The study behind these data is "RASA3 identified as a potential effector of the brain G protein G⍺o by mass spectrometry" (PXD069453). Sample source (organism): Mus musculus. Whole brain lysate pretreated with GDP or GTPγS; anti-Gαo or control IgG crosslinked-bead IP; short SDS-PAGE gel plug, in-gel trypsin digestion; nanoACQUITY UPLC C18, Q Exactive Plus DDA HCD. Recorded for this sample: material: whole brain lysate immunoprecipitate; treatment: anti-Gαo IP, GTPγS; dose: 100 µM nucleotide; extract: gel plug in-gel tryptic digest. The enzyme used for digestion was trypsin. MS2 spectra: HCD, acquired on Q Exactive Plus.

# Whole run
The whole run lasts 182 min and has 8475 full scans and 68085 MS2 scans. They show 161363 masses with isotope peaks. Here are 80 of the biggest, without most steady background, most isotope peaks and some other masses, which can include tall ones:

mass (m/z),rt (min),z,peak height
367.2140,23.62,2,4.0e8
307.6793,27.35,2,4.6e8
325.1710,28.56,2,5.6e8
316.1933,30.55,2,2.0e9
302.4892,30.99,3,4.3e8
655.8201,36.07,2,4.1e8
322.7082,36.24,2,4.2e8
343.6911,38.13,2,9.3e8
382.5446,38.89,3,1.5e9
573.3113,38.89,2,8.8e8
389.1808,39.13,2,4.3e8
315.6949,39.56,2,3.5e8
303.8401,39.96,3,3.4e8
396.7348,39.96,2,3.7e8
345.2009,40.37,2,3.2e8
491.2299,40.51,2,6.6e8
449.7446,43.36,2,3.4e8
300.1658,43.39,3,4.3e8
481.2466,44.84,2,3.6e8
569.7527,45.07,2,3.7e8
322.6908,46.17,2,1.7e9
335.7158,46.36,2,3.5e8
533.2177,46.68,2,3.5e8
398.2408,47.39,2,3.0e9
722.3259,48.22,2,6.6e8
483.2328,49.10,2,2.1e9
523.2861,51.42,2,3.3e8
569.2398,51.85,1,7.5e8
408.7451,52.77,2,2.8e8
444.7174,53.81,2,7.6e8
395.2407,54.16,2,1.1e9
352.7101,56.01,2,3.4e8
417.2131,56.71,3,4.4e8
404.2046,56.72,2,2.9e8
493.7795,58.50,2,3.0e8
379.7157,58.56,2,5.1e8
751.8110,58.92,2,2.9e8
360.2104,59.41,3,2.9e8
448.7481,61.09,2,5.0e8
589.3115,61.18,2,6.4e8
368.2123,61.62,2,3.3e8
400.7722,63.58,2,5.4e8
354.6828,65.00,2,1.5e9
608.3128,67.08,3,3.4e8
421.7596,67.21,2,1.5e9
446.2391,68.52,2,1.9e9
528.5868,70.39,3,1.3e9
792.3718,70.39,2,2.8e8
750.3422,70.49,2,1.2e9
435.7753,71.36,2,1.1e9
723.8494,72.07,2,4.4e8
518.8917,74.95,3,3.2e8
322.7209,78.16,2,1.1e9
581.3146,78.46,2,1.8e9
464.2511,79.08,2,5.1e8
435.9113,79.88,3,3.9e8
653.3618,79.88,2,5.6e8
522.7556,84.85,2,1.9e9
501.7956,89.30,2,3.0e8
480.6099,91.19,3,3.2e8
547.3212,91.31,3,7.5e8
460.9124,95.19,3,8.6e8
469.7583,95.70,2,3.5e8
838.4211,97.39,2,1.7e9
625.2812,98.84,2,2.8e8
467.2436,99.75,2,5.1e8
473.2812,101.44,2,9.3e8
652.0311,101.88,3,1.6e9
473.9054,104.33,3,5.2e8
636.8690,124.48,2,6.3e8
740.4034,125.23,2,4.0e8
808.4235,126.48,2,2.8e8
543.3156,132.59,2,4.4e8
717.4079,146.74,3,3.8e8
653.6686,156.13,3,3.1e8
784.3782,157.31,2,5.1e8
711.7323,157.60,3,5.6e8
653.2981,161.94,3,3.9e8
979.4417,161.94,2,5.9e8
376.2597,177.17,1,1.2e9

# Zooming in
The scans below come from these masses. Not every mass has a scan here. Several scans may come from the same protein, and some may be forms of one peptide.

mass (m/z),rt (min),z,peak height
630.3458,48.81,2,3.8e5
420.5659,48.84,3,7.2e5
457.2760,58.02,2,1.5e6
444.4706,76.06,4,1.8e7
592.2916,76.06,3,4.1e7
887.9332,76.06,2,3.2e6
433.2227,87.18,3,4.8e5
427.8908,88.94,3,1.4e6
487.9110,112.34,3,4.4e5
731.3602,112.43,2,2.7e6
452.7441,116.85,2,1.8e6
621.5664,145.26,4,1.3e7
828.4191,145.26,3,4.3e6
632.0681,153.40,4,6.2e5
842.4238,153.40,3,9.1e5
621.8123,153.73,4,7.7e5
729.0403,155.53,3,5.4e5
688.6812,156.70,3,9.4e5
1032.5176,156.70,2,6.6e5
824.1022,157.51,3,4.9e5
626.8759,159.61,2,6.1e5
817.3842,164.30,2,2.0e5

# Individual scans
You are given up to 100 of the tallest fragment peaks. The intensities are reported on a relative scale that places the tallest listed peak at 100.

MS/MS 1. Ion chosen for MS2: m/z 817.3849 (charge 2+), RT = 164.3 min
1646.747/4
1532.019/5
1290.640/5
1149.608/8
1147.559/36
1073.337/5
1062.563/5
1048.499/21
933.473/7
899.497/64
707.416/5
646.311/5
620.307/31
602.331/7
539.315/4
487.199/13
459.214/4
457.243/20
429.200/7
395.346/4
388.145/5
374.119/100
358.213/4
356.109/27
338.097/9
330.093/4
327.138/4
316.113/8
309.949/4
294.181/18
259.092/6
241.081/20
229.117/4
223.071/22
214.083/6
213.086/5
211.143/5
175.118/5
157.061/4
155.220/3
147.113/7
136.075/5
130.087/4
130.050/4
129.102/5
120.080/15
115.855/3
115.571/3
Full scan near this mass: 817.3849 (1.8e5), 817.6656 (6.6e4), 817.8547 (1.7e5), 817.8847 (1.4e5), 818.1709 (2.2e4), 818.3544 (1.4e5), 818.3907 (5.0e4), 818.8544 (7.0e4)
Interpretation: [+42.0106]-DTDIVDEAIYYFK (prob. 0.85)
Marked peaks: imm. F at 120.080, y1-18 at 129.102, a1 at 130.050, y1-17 at 130.087, imm. Y at 136.075, y1 at 147.113, DI internal at 229.117, b2-18 at 241.081, b2 at 259.092, y2 at 294.181, DEA internal at 316.113, b3-18 at 356.109, b3 at 374.119, DEAI internal at 429.200, y3 at 457.243, b4 at 487.199, y4 at 620.307, y7 at 933.473, y8 at 1048.499, y9 at 1147.559

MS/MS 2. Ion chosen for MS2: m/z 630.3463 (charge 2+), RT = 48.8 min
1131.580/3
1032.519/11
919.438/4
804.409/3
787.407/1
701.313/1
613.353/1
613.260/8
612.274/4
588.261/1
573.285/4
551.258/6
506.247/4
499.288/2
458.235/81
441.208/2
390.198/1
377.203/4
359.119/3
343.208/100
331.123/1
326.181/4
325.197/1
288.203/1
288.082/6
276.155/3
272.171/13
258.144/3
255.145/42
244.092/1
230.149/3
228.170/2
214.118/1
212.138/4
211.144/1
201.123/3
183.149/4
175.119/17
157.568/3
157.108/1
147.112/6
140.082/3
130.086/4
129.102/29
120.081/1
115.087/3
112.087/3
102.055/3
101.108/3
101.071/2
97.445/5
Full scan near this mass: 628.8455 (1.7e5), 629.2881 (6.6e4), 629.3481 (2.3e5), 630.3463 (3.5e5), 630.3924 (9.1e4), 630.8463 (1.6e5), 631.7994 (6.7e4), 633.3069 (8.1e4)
Interpretation: KVLDNAIETEK (prob. 0.90)
Marked peaks: a1 at 101.108, imm. E at 102.055, y1-18 at 129.102, y1-17 at 130.086, y1 at 147.112, b2-17 at 211.144, b2 at 228.170, y2-18 at 258.144, y2 at 276.155, y3 at 377.203, y4 at 506.247, y7 at 804.409, y8 at 919.438, y9 at 1032.519, y10 at 1131.580

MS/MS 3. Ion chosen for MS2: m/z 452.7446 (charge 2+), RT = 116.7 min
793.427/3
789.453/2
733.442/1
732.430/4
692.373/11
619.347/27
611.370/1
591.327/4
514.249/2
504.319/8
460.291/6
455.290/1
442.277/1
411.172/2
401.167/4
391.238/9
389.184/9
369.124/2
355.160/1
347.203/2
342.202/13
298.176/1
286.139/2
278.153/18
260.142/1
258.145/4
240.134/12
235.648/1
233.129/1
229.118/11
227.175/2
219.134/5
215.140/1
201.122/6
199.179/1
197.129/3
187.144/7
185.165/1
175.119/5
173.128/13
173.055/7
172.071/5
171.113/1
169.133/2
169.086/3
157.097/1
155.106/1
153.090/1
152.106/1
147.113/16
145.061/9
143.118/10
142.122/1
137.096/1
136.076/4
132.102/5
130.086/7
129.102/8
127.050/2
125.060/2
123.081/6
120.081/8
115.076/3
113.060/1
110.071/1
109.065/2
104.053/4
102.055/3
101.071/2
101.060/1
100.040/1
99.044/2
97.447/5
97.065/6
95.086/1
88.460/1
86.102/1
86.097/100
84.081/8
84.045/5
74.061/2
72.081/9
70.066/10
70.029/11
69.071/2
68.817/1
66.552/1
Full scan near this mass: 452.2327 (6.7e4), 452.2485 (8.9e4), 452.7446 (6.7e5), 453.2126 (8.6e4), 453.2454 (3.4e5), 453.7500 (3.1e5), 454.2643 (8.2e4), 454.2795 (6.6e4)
Interpretation: N[+0.9840]GIDLLMK (prob. 0.99)
Marked peaks: imm. K-17 at 84.081, imm. L/I at 86.097, imm. M at 104.053, y1-18 at 129.102, y1-17 at 130.086, GI-28 internal at 143.118, a2 at 145.061, y1 at 147.113, GI internal at 171.113, b2 at 173.055, LL-28 internal at 199.179, ID-28 internal at 201.122, LL internal at 227.175, ID internal at 229.118, a3 at 258.145, y2-18 at 260.142, y2 at 278.153, b3 at 286.139, IDL internal at 342.202, y3 at 391.238, b4 at 401.167, y4 at 504.319, b5 at 514.249, y5 at 619.347, y6 at 732.430, y7 at 789.453

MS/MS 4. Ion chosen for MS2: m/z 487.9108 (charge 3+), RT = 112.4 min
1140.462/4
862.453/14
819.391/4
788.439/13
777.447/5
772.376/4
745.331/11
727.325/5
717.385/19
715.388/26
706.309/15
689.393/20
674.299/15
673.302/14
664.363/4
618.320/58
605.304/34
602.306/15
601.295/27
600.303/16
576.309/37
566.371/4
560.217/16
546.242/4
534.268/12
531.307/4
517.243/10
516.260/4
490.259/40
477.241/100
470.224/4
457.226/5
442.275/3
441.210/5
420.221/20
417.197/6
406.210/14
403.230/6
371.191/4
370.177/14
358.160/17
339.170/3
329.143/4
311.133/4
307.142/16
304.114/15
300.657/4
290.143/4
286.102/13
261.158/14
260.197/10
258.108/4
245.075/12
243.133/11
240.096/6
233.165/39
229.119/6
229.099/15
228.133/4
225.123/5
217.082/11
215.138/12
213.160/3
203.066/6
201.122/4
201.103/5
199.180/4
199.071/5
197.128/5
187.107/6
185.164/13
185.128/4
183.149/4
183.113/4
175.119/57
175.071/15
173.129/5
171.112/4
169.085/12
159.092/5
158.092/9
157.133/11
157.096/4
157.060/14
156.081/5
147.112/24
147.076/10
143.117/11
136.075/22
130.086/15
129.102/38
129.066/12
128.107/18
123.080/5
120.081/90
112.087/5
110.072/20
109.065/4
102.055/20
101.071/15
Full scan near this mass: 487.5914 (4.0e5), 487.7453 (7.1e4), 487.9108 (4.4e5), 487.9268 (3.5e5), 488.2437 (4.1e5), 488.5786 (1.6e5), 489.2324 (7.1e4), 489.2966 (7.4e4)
Interpretation: SSEIEQAVQSLDR (prob. 0.99)
Marked peaks: imm. Q at 101.071, imm. E at 102.055, imm. R-17 at 112.087, a2 at 147.076, b2-18 at 157.060, y1-17 at 158.092, b2 at 175.071, y1 at 175.119, b3-18 at 286.102, y2 at 290.143, y5-18^2+ at 300.657, b3 at 304.114, EQA-18 internal at 311.133, EQA internal at 329.143, IEQ internal at 371.191, y3 at 403.230, b4 at 417.197, y4 at 490.259, b5 at 546.242, y5-18 at 600.303, y5-17 at 601.295, y5 at 618.320, b6 at 674.299, y6 at 717.385, b7-18 at 727.325, b7 at 745.331

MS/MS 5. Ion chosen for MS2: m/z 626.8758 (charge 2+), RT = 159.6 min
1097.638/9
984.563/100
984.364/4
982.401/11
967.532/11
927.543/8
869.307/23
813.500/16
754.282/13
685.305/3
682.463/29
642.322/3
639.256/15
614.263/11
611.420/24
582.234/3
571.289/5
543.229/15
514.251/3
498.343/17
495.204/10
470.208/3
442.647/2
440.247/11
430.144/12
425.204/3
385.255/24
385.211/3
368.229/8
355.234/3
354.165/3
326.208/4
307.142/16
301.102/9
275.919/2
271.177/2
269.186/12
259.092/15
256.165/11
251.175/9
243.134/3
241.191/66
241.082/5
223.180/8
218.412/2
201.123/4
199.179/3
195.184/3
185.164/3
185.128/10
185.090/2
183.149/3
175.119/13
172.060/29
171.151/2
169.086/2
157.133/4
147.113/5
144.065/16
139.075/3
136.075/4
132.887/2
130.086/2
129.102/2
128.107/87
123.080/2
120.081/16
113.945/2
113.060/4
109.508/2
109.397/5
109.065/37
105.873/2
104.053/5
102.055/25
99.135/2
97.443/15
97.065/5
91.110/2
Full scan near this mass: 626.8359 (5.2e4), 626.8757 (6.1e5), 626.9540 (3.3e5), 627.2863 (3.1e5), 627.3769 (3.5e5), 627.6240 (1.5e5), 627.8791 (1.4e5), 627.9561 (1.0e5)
Interpretation: [+42.0106]-LIGNMALLPLR (prob. 0.85)
Marked peaks: imm. M at 104.053, a1 at 128.107, AL-28 internal at 157.133, y1 at 175.119, AL internal at 185.128, a2 at 241.191, b2-18 at 251.175, b2 at 269.186, y2-17 at 271.177, b3 at 326.208, y3-17 at 368.229, y3 at 385.255, b4 at 440.247, y4 at 498.343, b5 at 571.289, y5 at 611.420, b6 at 642.322, y6 at 682.463, y7 at 813.500, y8 at 927.543, y9-17 at 967.532, y9 at 984.563, y10 at 1097.638

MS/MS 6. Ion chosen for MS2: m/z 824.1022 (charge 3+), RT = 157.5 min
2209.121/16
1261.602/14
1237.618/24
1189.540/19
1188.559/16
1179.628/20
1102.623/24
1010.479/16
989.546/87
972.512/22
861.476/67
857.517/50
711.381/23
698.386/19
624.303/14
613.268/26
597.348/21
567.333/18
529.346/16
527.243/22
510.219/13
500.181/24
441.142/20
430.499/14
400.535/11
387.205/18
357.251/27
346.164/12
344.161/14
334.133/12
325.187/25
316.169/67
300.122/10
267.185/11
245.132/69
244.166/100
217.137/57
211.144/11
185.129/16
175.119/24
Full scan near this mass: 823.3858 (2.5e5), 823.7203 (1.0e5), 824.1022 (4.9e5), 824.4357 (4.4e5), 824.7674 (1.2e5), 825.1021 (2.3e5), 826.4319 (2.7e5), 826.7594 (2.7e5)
Interpretation: MLAAPINPSDINMIQGNYGLLPK (prob. 0.99)
Marked peaks: LA internal at 185.129, PI internal at 211.144, a2 at 217.137, y2 at 244.166, b2 at 245.132, b3 at 316.169, PIN internal at 325.187, y3 at 357.251, b4 at 387.205, PSDIN internal at 527.243, b6 at 597.348, PINPSD internal at 624.303, b7 at 711.381, y8 at 861.476, y9-17 at 972.512, y9 at 989.546, b10 at 1010.479, y10 at 1102.623, b12 at 1237.618, b21-18 at 2209.121

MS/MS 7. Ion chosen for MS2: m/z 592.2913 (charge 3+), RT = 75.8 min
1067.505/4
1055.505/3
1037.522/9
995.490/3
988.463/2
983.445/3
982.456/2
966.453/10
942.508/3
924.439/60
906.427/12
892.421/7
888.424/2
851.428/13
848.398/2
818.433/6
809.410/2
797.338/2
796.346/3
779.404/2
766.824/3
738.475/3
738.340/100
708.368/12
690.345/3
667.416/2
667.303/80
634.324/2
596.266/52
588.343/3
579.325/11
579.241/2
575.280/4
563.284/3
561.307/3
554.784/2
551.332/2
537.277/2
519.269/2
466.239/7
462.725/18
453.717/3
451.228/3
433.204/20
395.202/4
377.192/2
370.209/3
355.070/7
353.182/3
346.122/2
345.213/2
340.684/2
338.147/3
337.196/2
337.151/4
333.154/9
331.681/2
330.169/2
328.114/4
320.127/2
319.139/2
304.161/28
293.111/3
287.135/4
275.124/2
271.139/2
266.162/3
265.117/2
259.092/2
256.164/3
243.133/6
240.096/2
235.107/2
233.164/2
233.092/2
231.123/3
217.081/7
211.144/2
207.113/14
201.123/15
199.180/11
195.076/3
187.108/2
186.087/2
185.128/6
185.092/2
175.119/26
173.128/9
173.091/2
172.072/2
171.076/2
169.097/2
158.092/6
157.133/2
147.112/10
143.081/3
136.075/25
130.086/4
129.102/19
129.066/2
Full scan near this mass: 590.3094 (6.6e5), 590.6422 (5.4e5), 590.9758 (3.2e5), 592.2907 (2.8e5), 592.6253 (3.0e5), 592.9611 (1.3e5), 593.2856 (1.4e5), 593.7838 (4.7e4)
Interpretation: KHEAIETDIAAYEER (prob. 0.99)
Marked peaks: imm. Y at 136.075, AA internal at 143.081, AI-28 internal at 157.133, y1-17 at 158.092, y1 at 175.119, AI internal at 185.128, AY-28 internal at 207.113, TD internal at 217.081, AY internal at 235.107, IE internal at 243.133, IAA internal at 256.164, EE internal at 259.092, YE-28 internal at 265.117, b2 at 266.162, y2-17 at 287.135, YE internal at 293.111, y2 at 304.161, ETD-18 internal at 328.114, HEA internal at 338.147, ETD internal at 346.122, b3-18 at 377.192, b3 at 395.202, y3 at 433.204, HEAI internal at 451.228, b8-18^2+ at 453.717, b8^2+ at 462.725, b4 at 466.239, b9^2+ at 519.269, a5 at 551.332, b10^2+ at 554.784, b5-18 at 561.307, y4-17 at 579.241, b5 at 579.325, y4 at 596.266, y5 at 667.303, b6 at 708.368, y6 at 738.340, b7 at 809.410, y7 at 851.428, b8-18 at 906.427, b8 at 924.439, y8 at 966.453, b9 at 1037.522, y9 at 1067.505

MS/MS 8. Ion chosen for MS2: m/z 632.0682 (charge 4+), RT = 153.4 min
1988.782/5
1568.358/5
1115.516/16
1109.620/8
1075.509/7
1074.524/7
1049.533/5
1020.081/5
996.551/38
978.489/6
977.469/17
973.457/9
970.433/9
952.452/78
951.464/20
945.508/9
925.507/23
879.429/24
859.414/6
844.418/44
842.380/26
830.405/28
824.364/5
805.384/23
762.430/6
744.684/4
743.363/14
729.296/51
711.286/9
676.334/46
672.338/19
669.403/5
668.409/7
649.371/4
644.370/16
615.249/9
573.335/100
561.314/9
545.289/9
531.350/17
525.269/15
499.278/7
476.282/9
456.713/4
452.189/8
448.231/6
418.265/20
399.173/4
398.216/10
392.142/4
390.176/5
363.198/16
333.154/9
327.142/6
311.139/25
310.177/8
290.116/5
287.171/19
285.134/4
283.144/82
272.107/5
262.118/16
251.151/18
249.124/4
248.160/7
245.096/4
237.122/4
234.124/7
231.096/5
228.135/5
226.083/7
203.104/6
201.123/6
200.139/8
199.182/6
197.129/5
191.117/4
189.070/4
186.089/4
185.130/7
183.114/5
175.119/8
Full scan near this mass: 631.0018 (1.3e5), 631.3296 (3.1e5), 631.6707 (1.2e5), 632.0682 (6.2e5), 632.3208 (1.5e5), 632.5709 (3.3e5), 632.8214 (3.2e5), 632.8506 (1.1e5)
Interpretation: [+42.0106]-SNAHYNLQNAFNLAEQHLGLTK (prob. 0.85)
Marked peaks: y4-17^2+ at 201.123, b2-18 at 226.083, y2 at 248.160, NAF internal at 333.154, y4 at 418.265, b4 at 452.189, y5 at 531.350, b5 at 615.249, y6 at 668.409, b6-18 at 711.286, b6 at 729.296, b7-18 at 824.364, b7 at 842.380, y8 at 925.507, b8 at 970.433, y9 at 996.551, y10 at 1109.620

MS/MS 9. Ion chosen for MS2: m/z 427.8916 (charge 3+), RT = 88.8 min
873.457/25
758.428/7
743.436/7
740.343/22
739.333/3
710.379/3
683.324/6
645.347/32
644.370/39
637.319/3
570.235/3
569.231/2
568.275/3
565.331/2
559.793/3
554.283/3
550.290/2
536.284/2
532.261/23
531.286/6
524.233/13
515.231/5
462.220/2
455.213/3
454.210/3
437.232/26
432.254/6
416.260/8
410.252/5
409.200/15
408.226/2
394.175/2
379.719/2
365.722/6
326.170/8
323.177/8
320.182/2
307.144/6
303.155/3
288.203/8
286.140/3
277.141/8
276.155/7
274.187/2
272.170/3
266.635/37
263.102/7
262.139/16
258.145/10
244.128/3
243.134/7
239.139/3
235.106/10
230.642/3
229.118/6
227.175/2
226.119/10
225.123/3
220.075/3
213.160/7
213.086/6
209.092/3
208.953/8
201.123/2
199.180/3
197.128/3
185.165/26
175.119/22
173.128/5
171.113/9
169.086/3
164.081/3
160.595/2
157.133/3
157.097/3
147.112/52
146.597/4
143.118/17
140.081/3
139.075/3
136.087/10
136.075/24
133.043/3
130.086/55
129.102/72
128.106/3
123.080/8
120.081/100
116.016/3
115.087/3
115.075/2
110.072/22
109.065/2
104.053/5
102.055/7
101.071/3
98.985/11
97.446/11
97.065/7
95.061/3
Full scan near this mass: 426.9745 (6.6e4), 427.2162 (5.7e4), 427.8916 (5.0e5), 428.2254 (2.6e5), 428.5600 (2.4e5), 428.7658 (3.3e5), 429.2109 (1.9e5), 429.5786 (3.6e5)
Interpretation: [+26.0157]-HRPDLIDFDK (prob. 0.80)
Marked peaks: imm. H at 110.072, imm. F at 120.081, y1-18 at 129.102, y1-17 at 130.086, a1 at 136.087, y1 at 147.112, b2^2+ at 160.595, b1 at 164.081, LI-28 internal at 199.180, DL-28 internal at 201.123, PD internal at 213.086, LI internal at 227.175, DL internal at 229.118, DF-28 internal at 235.106, y2-18 at 244.128, y2 at 262.139, DF internal at 263.102, b4^2+ at 266.635, b2-17 at 303.155, b2 at 320.182, b5^2+ at 323.177, PDL internal at 326.170, b6^2+ at 379.719, b7^2+ at 437.232, b4-17 at 515.231, y4 at 524.233, b4 at 532.261, PDLID internal at 554.283, y9^2+ at 559.793, b9^2+ at 568.275, y5 at 637.319, b5 at 645.347, b6 at 758.428, b7 at 873.457

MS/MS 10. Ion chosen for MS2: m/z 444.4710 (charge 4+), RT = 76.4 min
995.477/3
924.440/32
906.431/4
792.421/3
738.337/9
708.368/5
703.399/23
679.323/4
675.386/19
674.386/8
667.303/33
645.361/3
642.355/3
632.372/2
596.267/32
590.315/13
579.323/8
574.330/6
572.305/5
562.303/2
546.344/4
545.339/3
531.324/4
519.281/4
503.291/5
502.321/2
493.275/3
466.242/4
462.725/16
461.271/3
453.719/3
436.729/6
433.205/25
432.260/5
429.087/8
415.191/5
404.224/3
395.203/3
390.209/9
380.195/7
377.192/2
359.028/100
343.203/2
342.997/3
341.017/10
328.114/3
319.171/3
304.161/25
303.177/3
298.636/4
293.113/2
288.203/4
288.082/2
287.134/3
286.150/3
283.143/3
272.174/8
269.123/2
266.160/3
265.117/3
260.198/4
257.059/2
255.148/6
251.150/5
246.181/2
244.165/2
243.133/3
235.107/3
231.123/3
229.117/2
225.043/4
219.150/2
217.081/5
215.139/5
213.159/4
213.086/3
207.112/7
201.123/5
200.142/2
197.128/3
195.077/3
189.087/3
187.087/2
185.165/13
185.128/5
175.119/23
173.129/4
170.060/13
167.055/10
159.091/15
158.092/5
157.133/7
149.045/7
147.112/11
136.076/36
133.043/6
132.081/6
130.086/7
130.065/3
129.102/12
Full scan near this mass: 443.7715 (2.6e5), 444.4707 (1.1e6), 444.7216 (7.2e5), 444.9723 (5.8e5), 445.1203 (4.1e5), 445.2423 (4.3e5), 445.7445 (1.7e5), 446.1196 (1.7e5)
Same neutral mass as scan 7, at another charge. Shared peaks include that scan's b8, b8^2+, y1, y2, y3, y4, y5 and y6.
Interpretation: KHEAIETDIAAYEER (prob. 0.99)
Marked peaks: imm. Y at 136.076, y1-17 at 158.092, y1 at 175.119, b2 at 266.160, y2-18 at 286.150, y2-17 at 287.134, y4^2+ at 298.636, y2 at 304.161, b3-18 at 377.192, b3 at 395.203, y3-18 at 415.191, y3 at 433.205, b8-18^2+ at 453.719, b8^2+ at 462.725, b4 at 466.242, b5 at 579.323, y4 at 596.267, y5 at 667.303, b6 at 708.368, y6 at 738.337, b8-18 at 906.431, b8 at 924.440

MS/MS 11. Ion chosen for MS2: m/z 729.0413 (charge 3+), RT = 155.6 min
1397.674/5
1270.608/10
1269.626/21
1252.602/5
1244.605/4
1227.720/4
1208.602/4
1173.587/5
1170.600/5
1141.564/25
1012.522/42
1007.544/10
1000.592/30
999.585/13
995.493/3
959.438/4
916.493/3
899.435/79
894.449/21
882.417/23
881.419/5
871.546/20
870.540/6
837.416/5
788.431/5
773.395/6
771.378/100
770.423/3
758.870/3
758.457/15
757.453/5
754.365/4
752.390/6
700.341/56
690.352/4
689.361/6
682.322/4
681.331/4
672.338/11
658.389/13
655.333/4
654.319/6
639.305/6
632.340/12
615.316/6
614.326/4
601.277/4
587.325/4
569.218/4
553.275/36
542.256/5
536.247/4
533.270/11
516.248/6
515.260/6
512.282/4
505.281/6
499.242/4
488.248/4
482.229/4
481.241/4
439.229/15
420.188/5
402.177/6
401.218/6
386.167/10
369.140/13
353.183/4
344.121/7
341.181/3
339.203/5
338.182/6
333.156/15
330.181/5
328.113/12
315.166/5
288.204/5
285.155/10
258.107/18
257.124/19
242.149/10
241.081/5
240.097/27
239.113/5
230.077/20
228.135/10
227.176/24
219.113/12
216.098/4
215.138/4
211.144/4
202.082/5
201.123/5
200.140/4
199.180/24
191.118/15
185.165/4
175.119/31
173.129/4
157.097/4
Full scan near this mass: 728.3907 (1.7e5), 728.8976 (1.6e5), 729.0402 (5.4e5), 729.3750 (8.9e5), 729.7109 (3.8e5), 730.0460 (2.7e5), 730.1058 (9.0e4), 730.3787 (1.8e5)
Interpretation: FANSLVGVQQQ[+0.9840]LQAFNTYR (prob. 0.98)
Marked peaks: VG internal at 157.097, SL-28 internal at 173.129, y1 at 175.119, a2 at 191.118, VQ-28 internal at 200.140, SL internal at 201.123, NS internal at 202.082, NT internal at 216.098, b2 at 219.113, VQ internal at 228.135, LQ internal at 242.149, QQ internal at 257.124, QQ[+0.9840] internal at 258.107, GVQ internal at 285.155, NSL internal at 315.166, b3 at 333.156, y2 at 338.182, QQQ[+0.9840] internal at 386.167, b4-18 at 402.177, b4 at 420.188, y3 at 439.229, a5 at 505.281, b5-18 at 515.260, b5-17 at 516.248, b5 at 533.270, y4-17 at 536.247, y4 at 553.275, b6-18 at 614.326, b6-17 at 615.316, b6 at 632.340, b7-17 at 672.338, b7 at 689.361, y5 at 700.341, b8-18 at 770.423, y6 at 771.378, b8 at 788.431, y7-18 at 881.419, y7-17 at 882.417, y7 at 899.435, b9 at 916.493, y8-17 at 995.493, y8 at 1012.522, y9 at 1141.564, b11 at 1173.587, y10-17 at 1252.602, y10 at 1269.626, y11 at 1397.674

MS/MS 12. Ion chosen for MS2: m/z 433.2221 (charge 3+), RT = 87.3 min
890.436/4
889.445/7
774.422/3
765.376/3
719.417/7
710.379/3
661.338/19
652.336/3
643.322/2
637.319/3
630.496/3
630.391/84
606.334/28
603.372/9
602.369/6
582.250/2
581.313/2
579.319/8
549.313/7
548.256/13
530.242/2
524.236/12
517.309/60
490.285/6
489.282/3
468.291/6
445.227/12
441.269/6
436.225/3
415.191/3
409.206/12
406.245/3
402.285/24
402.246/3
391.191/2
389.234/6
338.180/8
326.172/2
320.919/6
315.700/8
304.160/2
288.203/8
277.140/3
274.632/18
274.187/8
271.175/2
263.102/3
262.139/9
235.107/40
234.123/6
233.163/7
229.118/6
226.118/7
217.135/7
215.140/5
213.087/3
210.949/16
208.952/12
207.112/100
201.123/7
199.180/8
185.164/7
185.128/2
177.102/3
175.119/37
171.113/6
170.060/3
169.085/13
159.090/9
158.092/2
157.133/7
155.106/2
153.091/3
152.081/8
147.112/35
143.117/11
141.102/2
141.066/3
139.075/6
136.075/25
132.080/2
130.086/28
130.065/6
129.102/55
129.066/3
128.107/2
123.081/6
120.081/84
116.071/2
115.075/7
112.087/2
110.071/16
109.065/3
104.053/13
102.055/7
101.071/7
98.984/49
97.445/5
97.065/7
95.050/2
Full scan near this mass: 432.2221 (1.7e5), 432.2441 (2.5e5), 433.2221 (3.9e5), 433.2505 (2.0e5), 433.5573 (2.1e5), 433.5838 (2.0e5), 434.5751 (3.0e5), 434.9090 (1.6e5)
Interpretation: no confident match

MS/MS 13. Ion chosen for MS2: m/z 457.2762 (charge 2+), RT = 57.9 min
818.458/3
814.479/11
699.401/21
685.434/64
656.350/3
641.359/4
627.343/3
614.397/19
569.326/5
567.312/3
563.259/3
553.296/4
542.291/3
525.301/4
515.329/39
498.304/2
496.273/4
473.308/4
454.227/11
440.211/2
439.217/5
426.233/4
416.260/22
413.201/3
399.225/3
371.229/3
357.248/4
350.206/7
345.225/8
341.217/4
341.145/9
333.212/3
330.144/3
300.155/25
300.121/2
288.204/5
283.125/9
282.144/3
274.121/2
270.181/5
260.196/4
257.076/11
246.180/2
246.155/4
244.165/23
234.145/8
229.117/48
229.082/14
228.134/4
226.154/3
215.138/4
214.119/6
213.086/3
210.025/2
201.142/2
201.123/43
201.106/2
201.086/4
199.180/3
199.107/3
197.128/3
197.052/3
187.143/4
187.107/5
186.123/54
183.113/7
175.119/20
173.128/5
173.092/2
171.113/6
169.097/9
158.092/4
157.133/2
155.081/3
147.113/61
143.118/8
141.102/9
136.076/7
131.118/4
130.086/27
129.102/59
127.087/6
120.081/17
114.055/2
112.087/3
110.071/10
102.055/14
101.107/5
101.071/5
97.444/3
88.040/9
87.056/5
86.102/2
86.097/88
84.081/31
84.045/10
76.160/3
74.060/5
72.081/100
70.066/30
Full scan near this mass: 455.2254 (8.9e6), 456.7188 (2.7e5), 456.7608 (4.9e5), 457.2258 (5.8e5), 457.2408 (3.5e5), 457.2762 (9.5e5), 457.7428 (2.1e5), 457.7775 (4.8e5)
Interpretation: VQ[+0.9840]AVVAVAR (prob. 0.99)
Marked peaks: imm. V at 72.081, imm. R-17 at 112.087, y1-17 at 158.092, y1 at 175.119, a2 at 201.123, b2 at 229.117, y2 at 246.155, AVV internal at 270.181, b3-18 at 282.144, b3-17 at 283.125, b3 at 300.155, AVVA internal at 341.217, y3 at 345.225, a4 at 371.229, b4 at 399.225, y4 at 416.260, y5-17 at 498.304, y5 at 515.329, b6 at 569.326, y6 at 614.397, y7 at 685.434, y8 at 814.479

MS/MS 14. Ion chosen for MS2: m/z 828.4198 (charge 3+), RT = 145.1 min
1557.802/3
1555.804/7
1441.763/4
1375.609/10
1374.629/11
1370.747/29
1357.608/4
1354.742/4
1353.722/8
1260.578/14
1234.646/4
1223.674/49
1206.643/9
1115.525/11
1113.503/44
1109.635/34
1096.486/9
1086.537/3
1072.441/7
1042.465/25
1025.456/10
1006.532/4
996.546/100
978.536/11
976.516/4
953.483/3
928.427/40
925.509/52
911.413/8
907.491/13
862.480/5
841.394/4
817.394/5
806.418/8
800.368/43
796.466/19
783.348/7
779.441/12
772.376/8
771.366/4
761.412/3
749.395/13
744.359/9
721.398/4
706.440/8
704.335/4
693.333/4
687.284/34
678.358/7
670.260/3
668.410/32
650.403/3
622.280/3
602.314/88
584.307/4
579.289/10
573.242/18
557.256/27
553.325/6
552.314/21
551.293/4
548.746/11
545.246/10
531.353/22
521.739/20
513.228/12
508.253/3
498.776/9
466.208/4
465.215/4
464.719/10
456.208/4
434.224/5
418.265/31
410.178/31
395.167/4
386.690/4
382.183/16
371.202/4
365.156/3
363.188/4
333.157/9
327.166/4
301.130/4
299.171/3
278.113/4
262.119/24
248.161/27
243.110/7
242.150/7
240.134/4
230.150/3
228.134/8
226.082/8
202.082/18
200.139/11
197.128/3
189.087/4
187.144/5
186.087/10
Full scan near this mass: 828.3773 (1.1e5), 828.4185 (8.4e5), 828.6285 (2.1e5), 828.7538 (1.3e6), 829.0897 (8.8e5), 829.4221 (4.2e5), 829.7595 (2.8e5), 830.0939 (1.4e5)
Compared with scan 8, the neutral mass is about 42.01 Da lighter. The peaks in common include scan 8's y2, y4, y5, y6, y8, y9 and y10. Shifted by that mass: scan 8's b4 to 410.178, b5 to 573.242, b6 to 687.284, b7 to 800.368, b8 to 928.427.
Interpretation: SNAHYNLQNAFNLAEQHLGLTK (prob. 0.99)
Marked peaks: NA internal at 186.087, NL-28 internal at 200.139, b2 at 202.082, NL internal at 228.134, y2-18 at 230.150, LQ internal at 242.150, QN internal at 243.110, y2 at 248.161, FN internal at 262.119, YN internal at 278.113, NLA internal at 299.171, HY internal at 301.130, NAF internal at 333.157, a4 at 382.183, EQH internal at 395.167, b4 at 410.178, y4 at 418.265, b8-17^2+ at 456.208, b8^2+ at 464.719, AEQH internal at 466.208, y9^2+ at 498.776, EQHL internal at 508.253, b9-17^2+ at 513.228, b9^2+ at 521.739, y5 at 531.353, a5 at 545.246, b10-17^2+ at 548.746, b10^2+ at 557.256, b5 at 573.242, b11-17^2+ at 622.280, y6-18 at 650.403, y6 at 668.410, b6-17 at 670.260, b6 at 687.284, y13^2+ at 721.398, b13^2+ at 744.359, b14-17^2+ at 771.366, a7 at 772.376, y7-17 at 779.441, b7-17 at 783.348, y7 at 796.466, b7 at 800.368, y8-18 at 907.491, y8 at 925.509, b8 at 928.427, y9-18 at 978.536, y9 at 996.546, b9 at 1042.465, b10-17 at 1096.486, y10 at 1109.635, b10 at 1113.503, y11-17 at 1206.643, y11 at 1223.674, b11 at 1260.578, y12-17 at 1353.722, y12 at 1370.747, b12 at 1374.629

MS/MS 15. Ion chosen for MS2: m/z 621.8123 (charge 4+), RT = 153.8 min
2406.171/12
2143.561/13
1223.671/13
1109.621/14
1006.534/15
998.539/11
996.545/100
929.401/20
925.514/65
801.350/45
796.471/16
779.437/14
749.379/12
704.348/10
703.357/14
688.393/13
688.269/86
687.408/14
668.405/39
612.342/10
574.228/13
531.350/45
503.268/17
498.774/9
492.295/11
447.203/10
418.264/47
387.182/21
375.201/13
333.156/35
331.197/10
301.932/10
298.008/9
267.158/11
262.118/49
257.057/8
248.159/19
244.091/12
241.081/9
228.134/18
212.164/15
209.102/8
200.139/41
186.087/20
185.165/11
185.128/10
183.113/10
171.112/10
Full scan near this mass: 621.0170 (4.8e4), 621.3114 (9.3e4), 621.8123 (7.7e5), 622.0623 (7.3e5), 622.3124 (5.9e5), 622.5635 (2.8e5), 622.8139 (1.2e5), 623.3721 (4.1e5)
Against scan 14, this peptide measures about 0.98 Da heavier. The peaks in common include scan 14's y5, y6, y7, y8, y9, y9^2+, y10 and y11. Moved by the same mass: scan 14's b5 to 574.228, b6 to 688.269, b7 to 801.350, b8 to 929.401.
Interpretation: SN[+0.9840]AHYNLQNAFNLAEQHLGLTK (prob. 0.85) / SNAHYN[+0.9840]LQNAFNLAEQHLGLTK (prob. 0.10)
The site of the modification is ambiguous.
Marked peaks (top candidate): LG internal at 171.112, LA internal at 185.128, NA internal at 186.087, NL-28 internal at 200.139, AH internal at 209.102, NL internal at 228.134, y2 at 248.159, FN internal at 262.118, NAF internal at 333.156, FNL internal at 375.201, y4 at 418.264, y9^2+ at 498.774, y5 at 531.350, b5 at 574.228, y11^2+ at 612.342, y6 at 668.405, b6 at 688.269, y7-17 at 779.437, y7 at 796.471, b7 at 801.350, y8 at 925.514, b8 at 929.401, y9 at 996.545, y10 at 1109.621, y11 at 1223.671

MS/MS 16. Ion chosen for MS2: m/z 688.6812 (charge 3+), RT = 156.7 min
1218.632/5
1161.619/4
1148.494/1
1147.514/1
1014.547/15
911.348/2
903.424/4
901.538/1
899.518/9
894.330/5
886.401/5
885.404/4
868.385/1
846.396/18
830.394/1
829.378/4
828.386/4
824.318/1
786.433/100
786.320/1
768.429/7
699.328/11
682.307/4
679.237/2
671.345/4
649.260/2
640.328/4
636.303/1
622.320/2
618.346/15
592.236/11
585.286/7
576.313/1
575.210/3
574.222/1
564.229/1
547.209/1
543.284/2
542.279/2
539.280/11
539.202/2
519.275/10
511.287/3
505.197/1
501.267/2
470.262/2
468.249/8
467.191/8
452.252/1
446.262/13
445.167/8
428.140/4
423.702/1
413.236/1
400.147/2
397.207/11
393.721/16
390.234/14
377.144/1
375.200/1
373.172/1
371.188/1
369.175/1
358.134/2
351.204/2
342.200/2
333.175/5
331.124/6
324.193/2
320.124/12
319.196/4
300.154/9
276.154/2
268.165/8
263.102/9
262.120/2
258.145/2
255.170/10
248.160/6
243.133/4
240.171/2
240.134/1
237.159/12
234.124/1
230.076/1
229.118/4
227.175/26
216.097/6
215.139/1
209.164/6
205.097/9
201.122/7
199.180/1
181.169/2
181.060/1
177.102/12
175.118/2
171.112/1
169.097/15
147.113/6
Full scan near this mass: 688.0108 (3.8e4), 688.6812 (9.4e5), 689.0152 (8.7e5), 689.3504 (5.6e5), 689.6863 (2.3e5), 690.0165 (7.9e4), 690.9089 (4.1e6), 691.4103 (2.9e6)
Interpretation: [+42.0106]-LVSQDNFGFDLPAVEAATK (prob. 0.85)
Marked peaks: y1 at 147.113, PA internal at 169.097, AV internal at 171.112, FG-28 internal at 177.102, DL-28 internal at 201.122, FG internal at 205.097, SQ internal at 216.097, a2 at 227.175, DL internal at 229.118, DN internal at 230.076, NF-28 internal at 234.124, b2-18 at 237.159, y2 at 248.160, b2 at 255.170, NF internal at 262.120, FD internal at 263.102, PAV internal at 268.165, AVE internal at 300.154, y3 at 319.196, GFD internal at 320.124, b3-18 at 324.193, SQD internal at 331.124, b3 at 342.200, QDN internal at 358.134, EAAT internal at 373.172, DNF internal at 377.144, y4 at 390.234, y8^2+ at 393.721, DLPA internal at 397.207, SQDN internal at 445.167, b4-18 at 452.252, FGFD internal at 467.191, b4 at 470.262, y5-18 at 501.267, y5 at 519.275, PAVEAA internal at 539.280, b5 at 585.286, y6 at 618.346, b6-17 at 682.307, b6 at 699.328, y8-18 at 768.429, y8 at 786.433, b7-18 at 828.386, b7-17 at 829.378, b7 at 846.396, b8-18 at 885.404, b8-17 at 886.401, y9 at 899.518, b8 at 903.424, y10 at 1014.547, b10-18 at 1147.514, b10-17 at 1148.494, y11 at 1161.619, y12 at 1218.632

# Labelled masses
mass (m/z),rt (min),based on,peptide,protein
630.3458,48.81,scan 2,KVLDNAIETEK,Sptbn1
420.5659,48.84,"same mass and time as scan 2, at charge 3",KVLDNAIETEK,Sptbn1
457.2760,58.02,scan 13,VQ[+0.9840]AVVAVAR,Sptbn1
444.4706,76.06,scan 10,KHEAIETDIAAYEER,Sptbn1
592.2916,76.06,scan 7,KHEAIETDIAAYEER,Sptbn1
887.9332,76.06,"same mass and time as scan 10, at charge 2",KHEAIETDIAAYEER,Sptbn1
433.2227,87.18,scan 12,no label,-
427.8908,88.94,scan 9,[+26.0157]-HRPDLIDFDK (uncertain),"Sptbn1 (or a close relative), if the peptide is right"
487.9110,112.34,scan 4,SSEIEQAVQSLDR,Arpc5l
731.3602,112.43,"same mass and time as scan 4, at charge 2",SSEIEQAVQSLDR,Arpc5l
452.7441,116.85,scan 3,N[+0.9840]GIDLLMK,Arpc5l
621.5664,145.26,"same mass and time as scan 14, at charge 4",SNAHYNLQNAFNLAEQHLGLTK,Sptbn1
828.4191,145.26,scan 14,SNAHYNLQNAFNLAEQHLGLTK,Sptbn1
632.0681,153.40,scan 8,[+42.0106]-SNAHYNLQNAFNLAEQHLGLTK,Sptbn1
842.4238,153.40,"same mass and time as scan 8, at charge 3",[+42.0106]-SNAHYNLQNAFNLAEQHLGLTK,Sptbn1
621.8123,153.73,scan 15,SN[+0.9840]AHYNLQNAFNLAEQHLGLTK (site uncertain),Sptbn1
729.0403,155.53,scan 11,FANSLVGVQQQ[+0.9840]LQAFNTYR,Sptbn1
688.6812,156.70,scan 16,[+42.0106]-LVSQDNFGFDLPAVEAATK,Sptbn1
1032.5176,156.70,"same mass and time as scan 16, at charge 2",[+42.0106]-LVSQDNFGFDLPAVEAATK,Sptbn1
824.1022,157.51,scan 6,MLAAPINPSDINMIQGNYGLLPK,Mecr
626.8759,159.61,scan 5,[+42.0106]-LIGNMALLPLR,Arpc3
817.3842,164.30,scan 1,[+42.0106]-DTDIVDEAIYYFK,Arpc3

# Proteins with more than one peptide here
- Scans 1 and 5: 2 peptides of Actin-related protein 2/3 complex subunit 3 (Arpc3, Q9JM76). These scans cover residues 15-25 and 38-50 of its 178 residues.
- Scans 2, 7, 8, 10, 11, 13, 14, 15 and 16: 6 peptides of Spectrin beta chain, non-erythrocytic 1 (Sptbn1, Q62261). These scans cover residues 228-249, 292-302, 330-348 and 444-486 of its 2363 residues. Scan 9 may belong here too.
- Scans 3 and 4: 2 peptides of Actin-related protein 2/3 complex subunit 5-like protein (Arpc5l, Q9D898). These scans cover residues 90-110 of its 153 residues.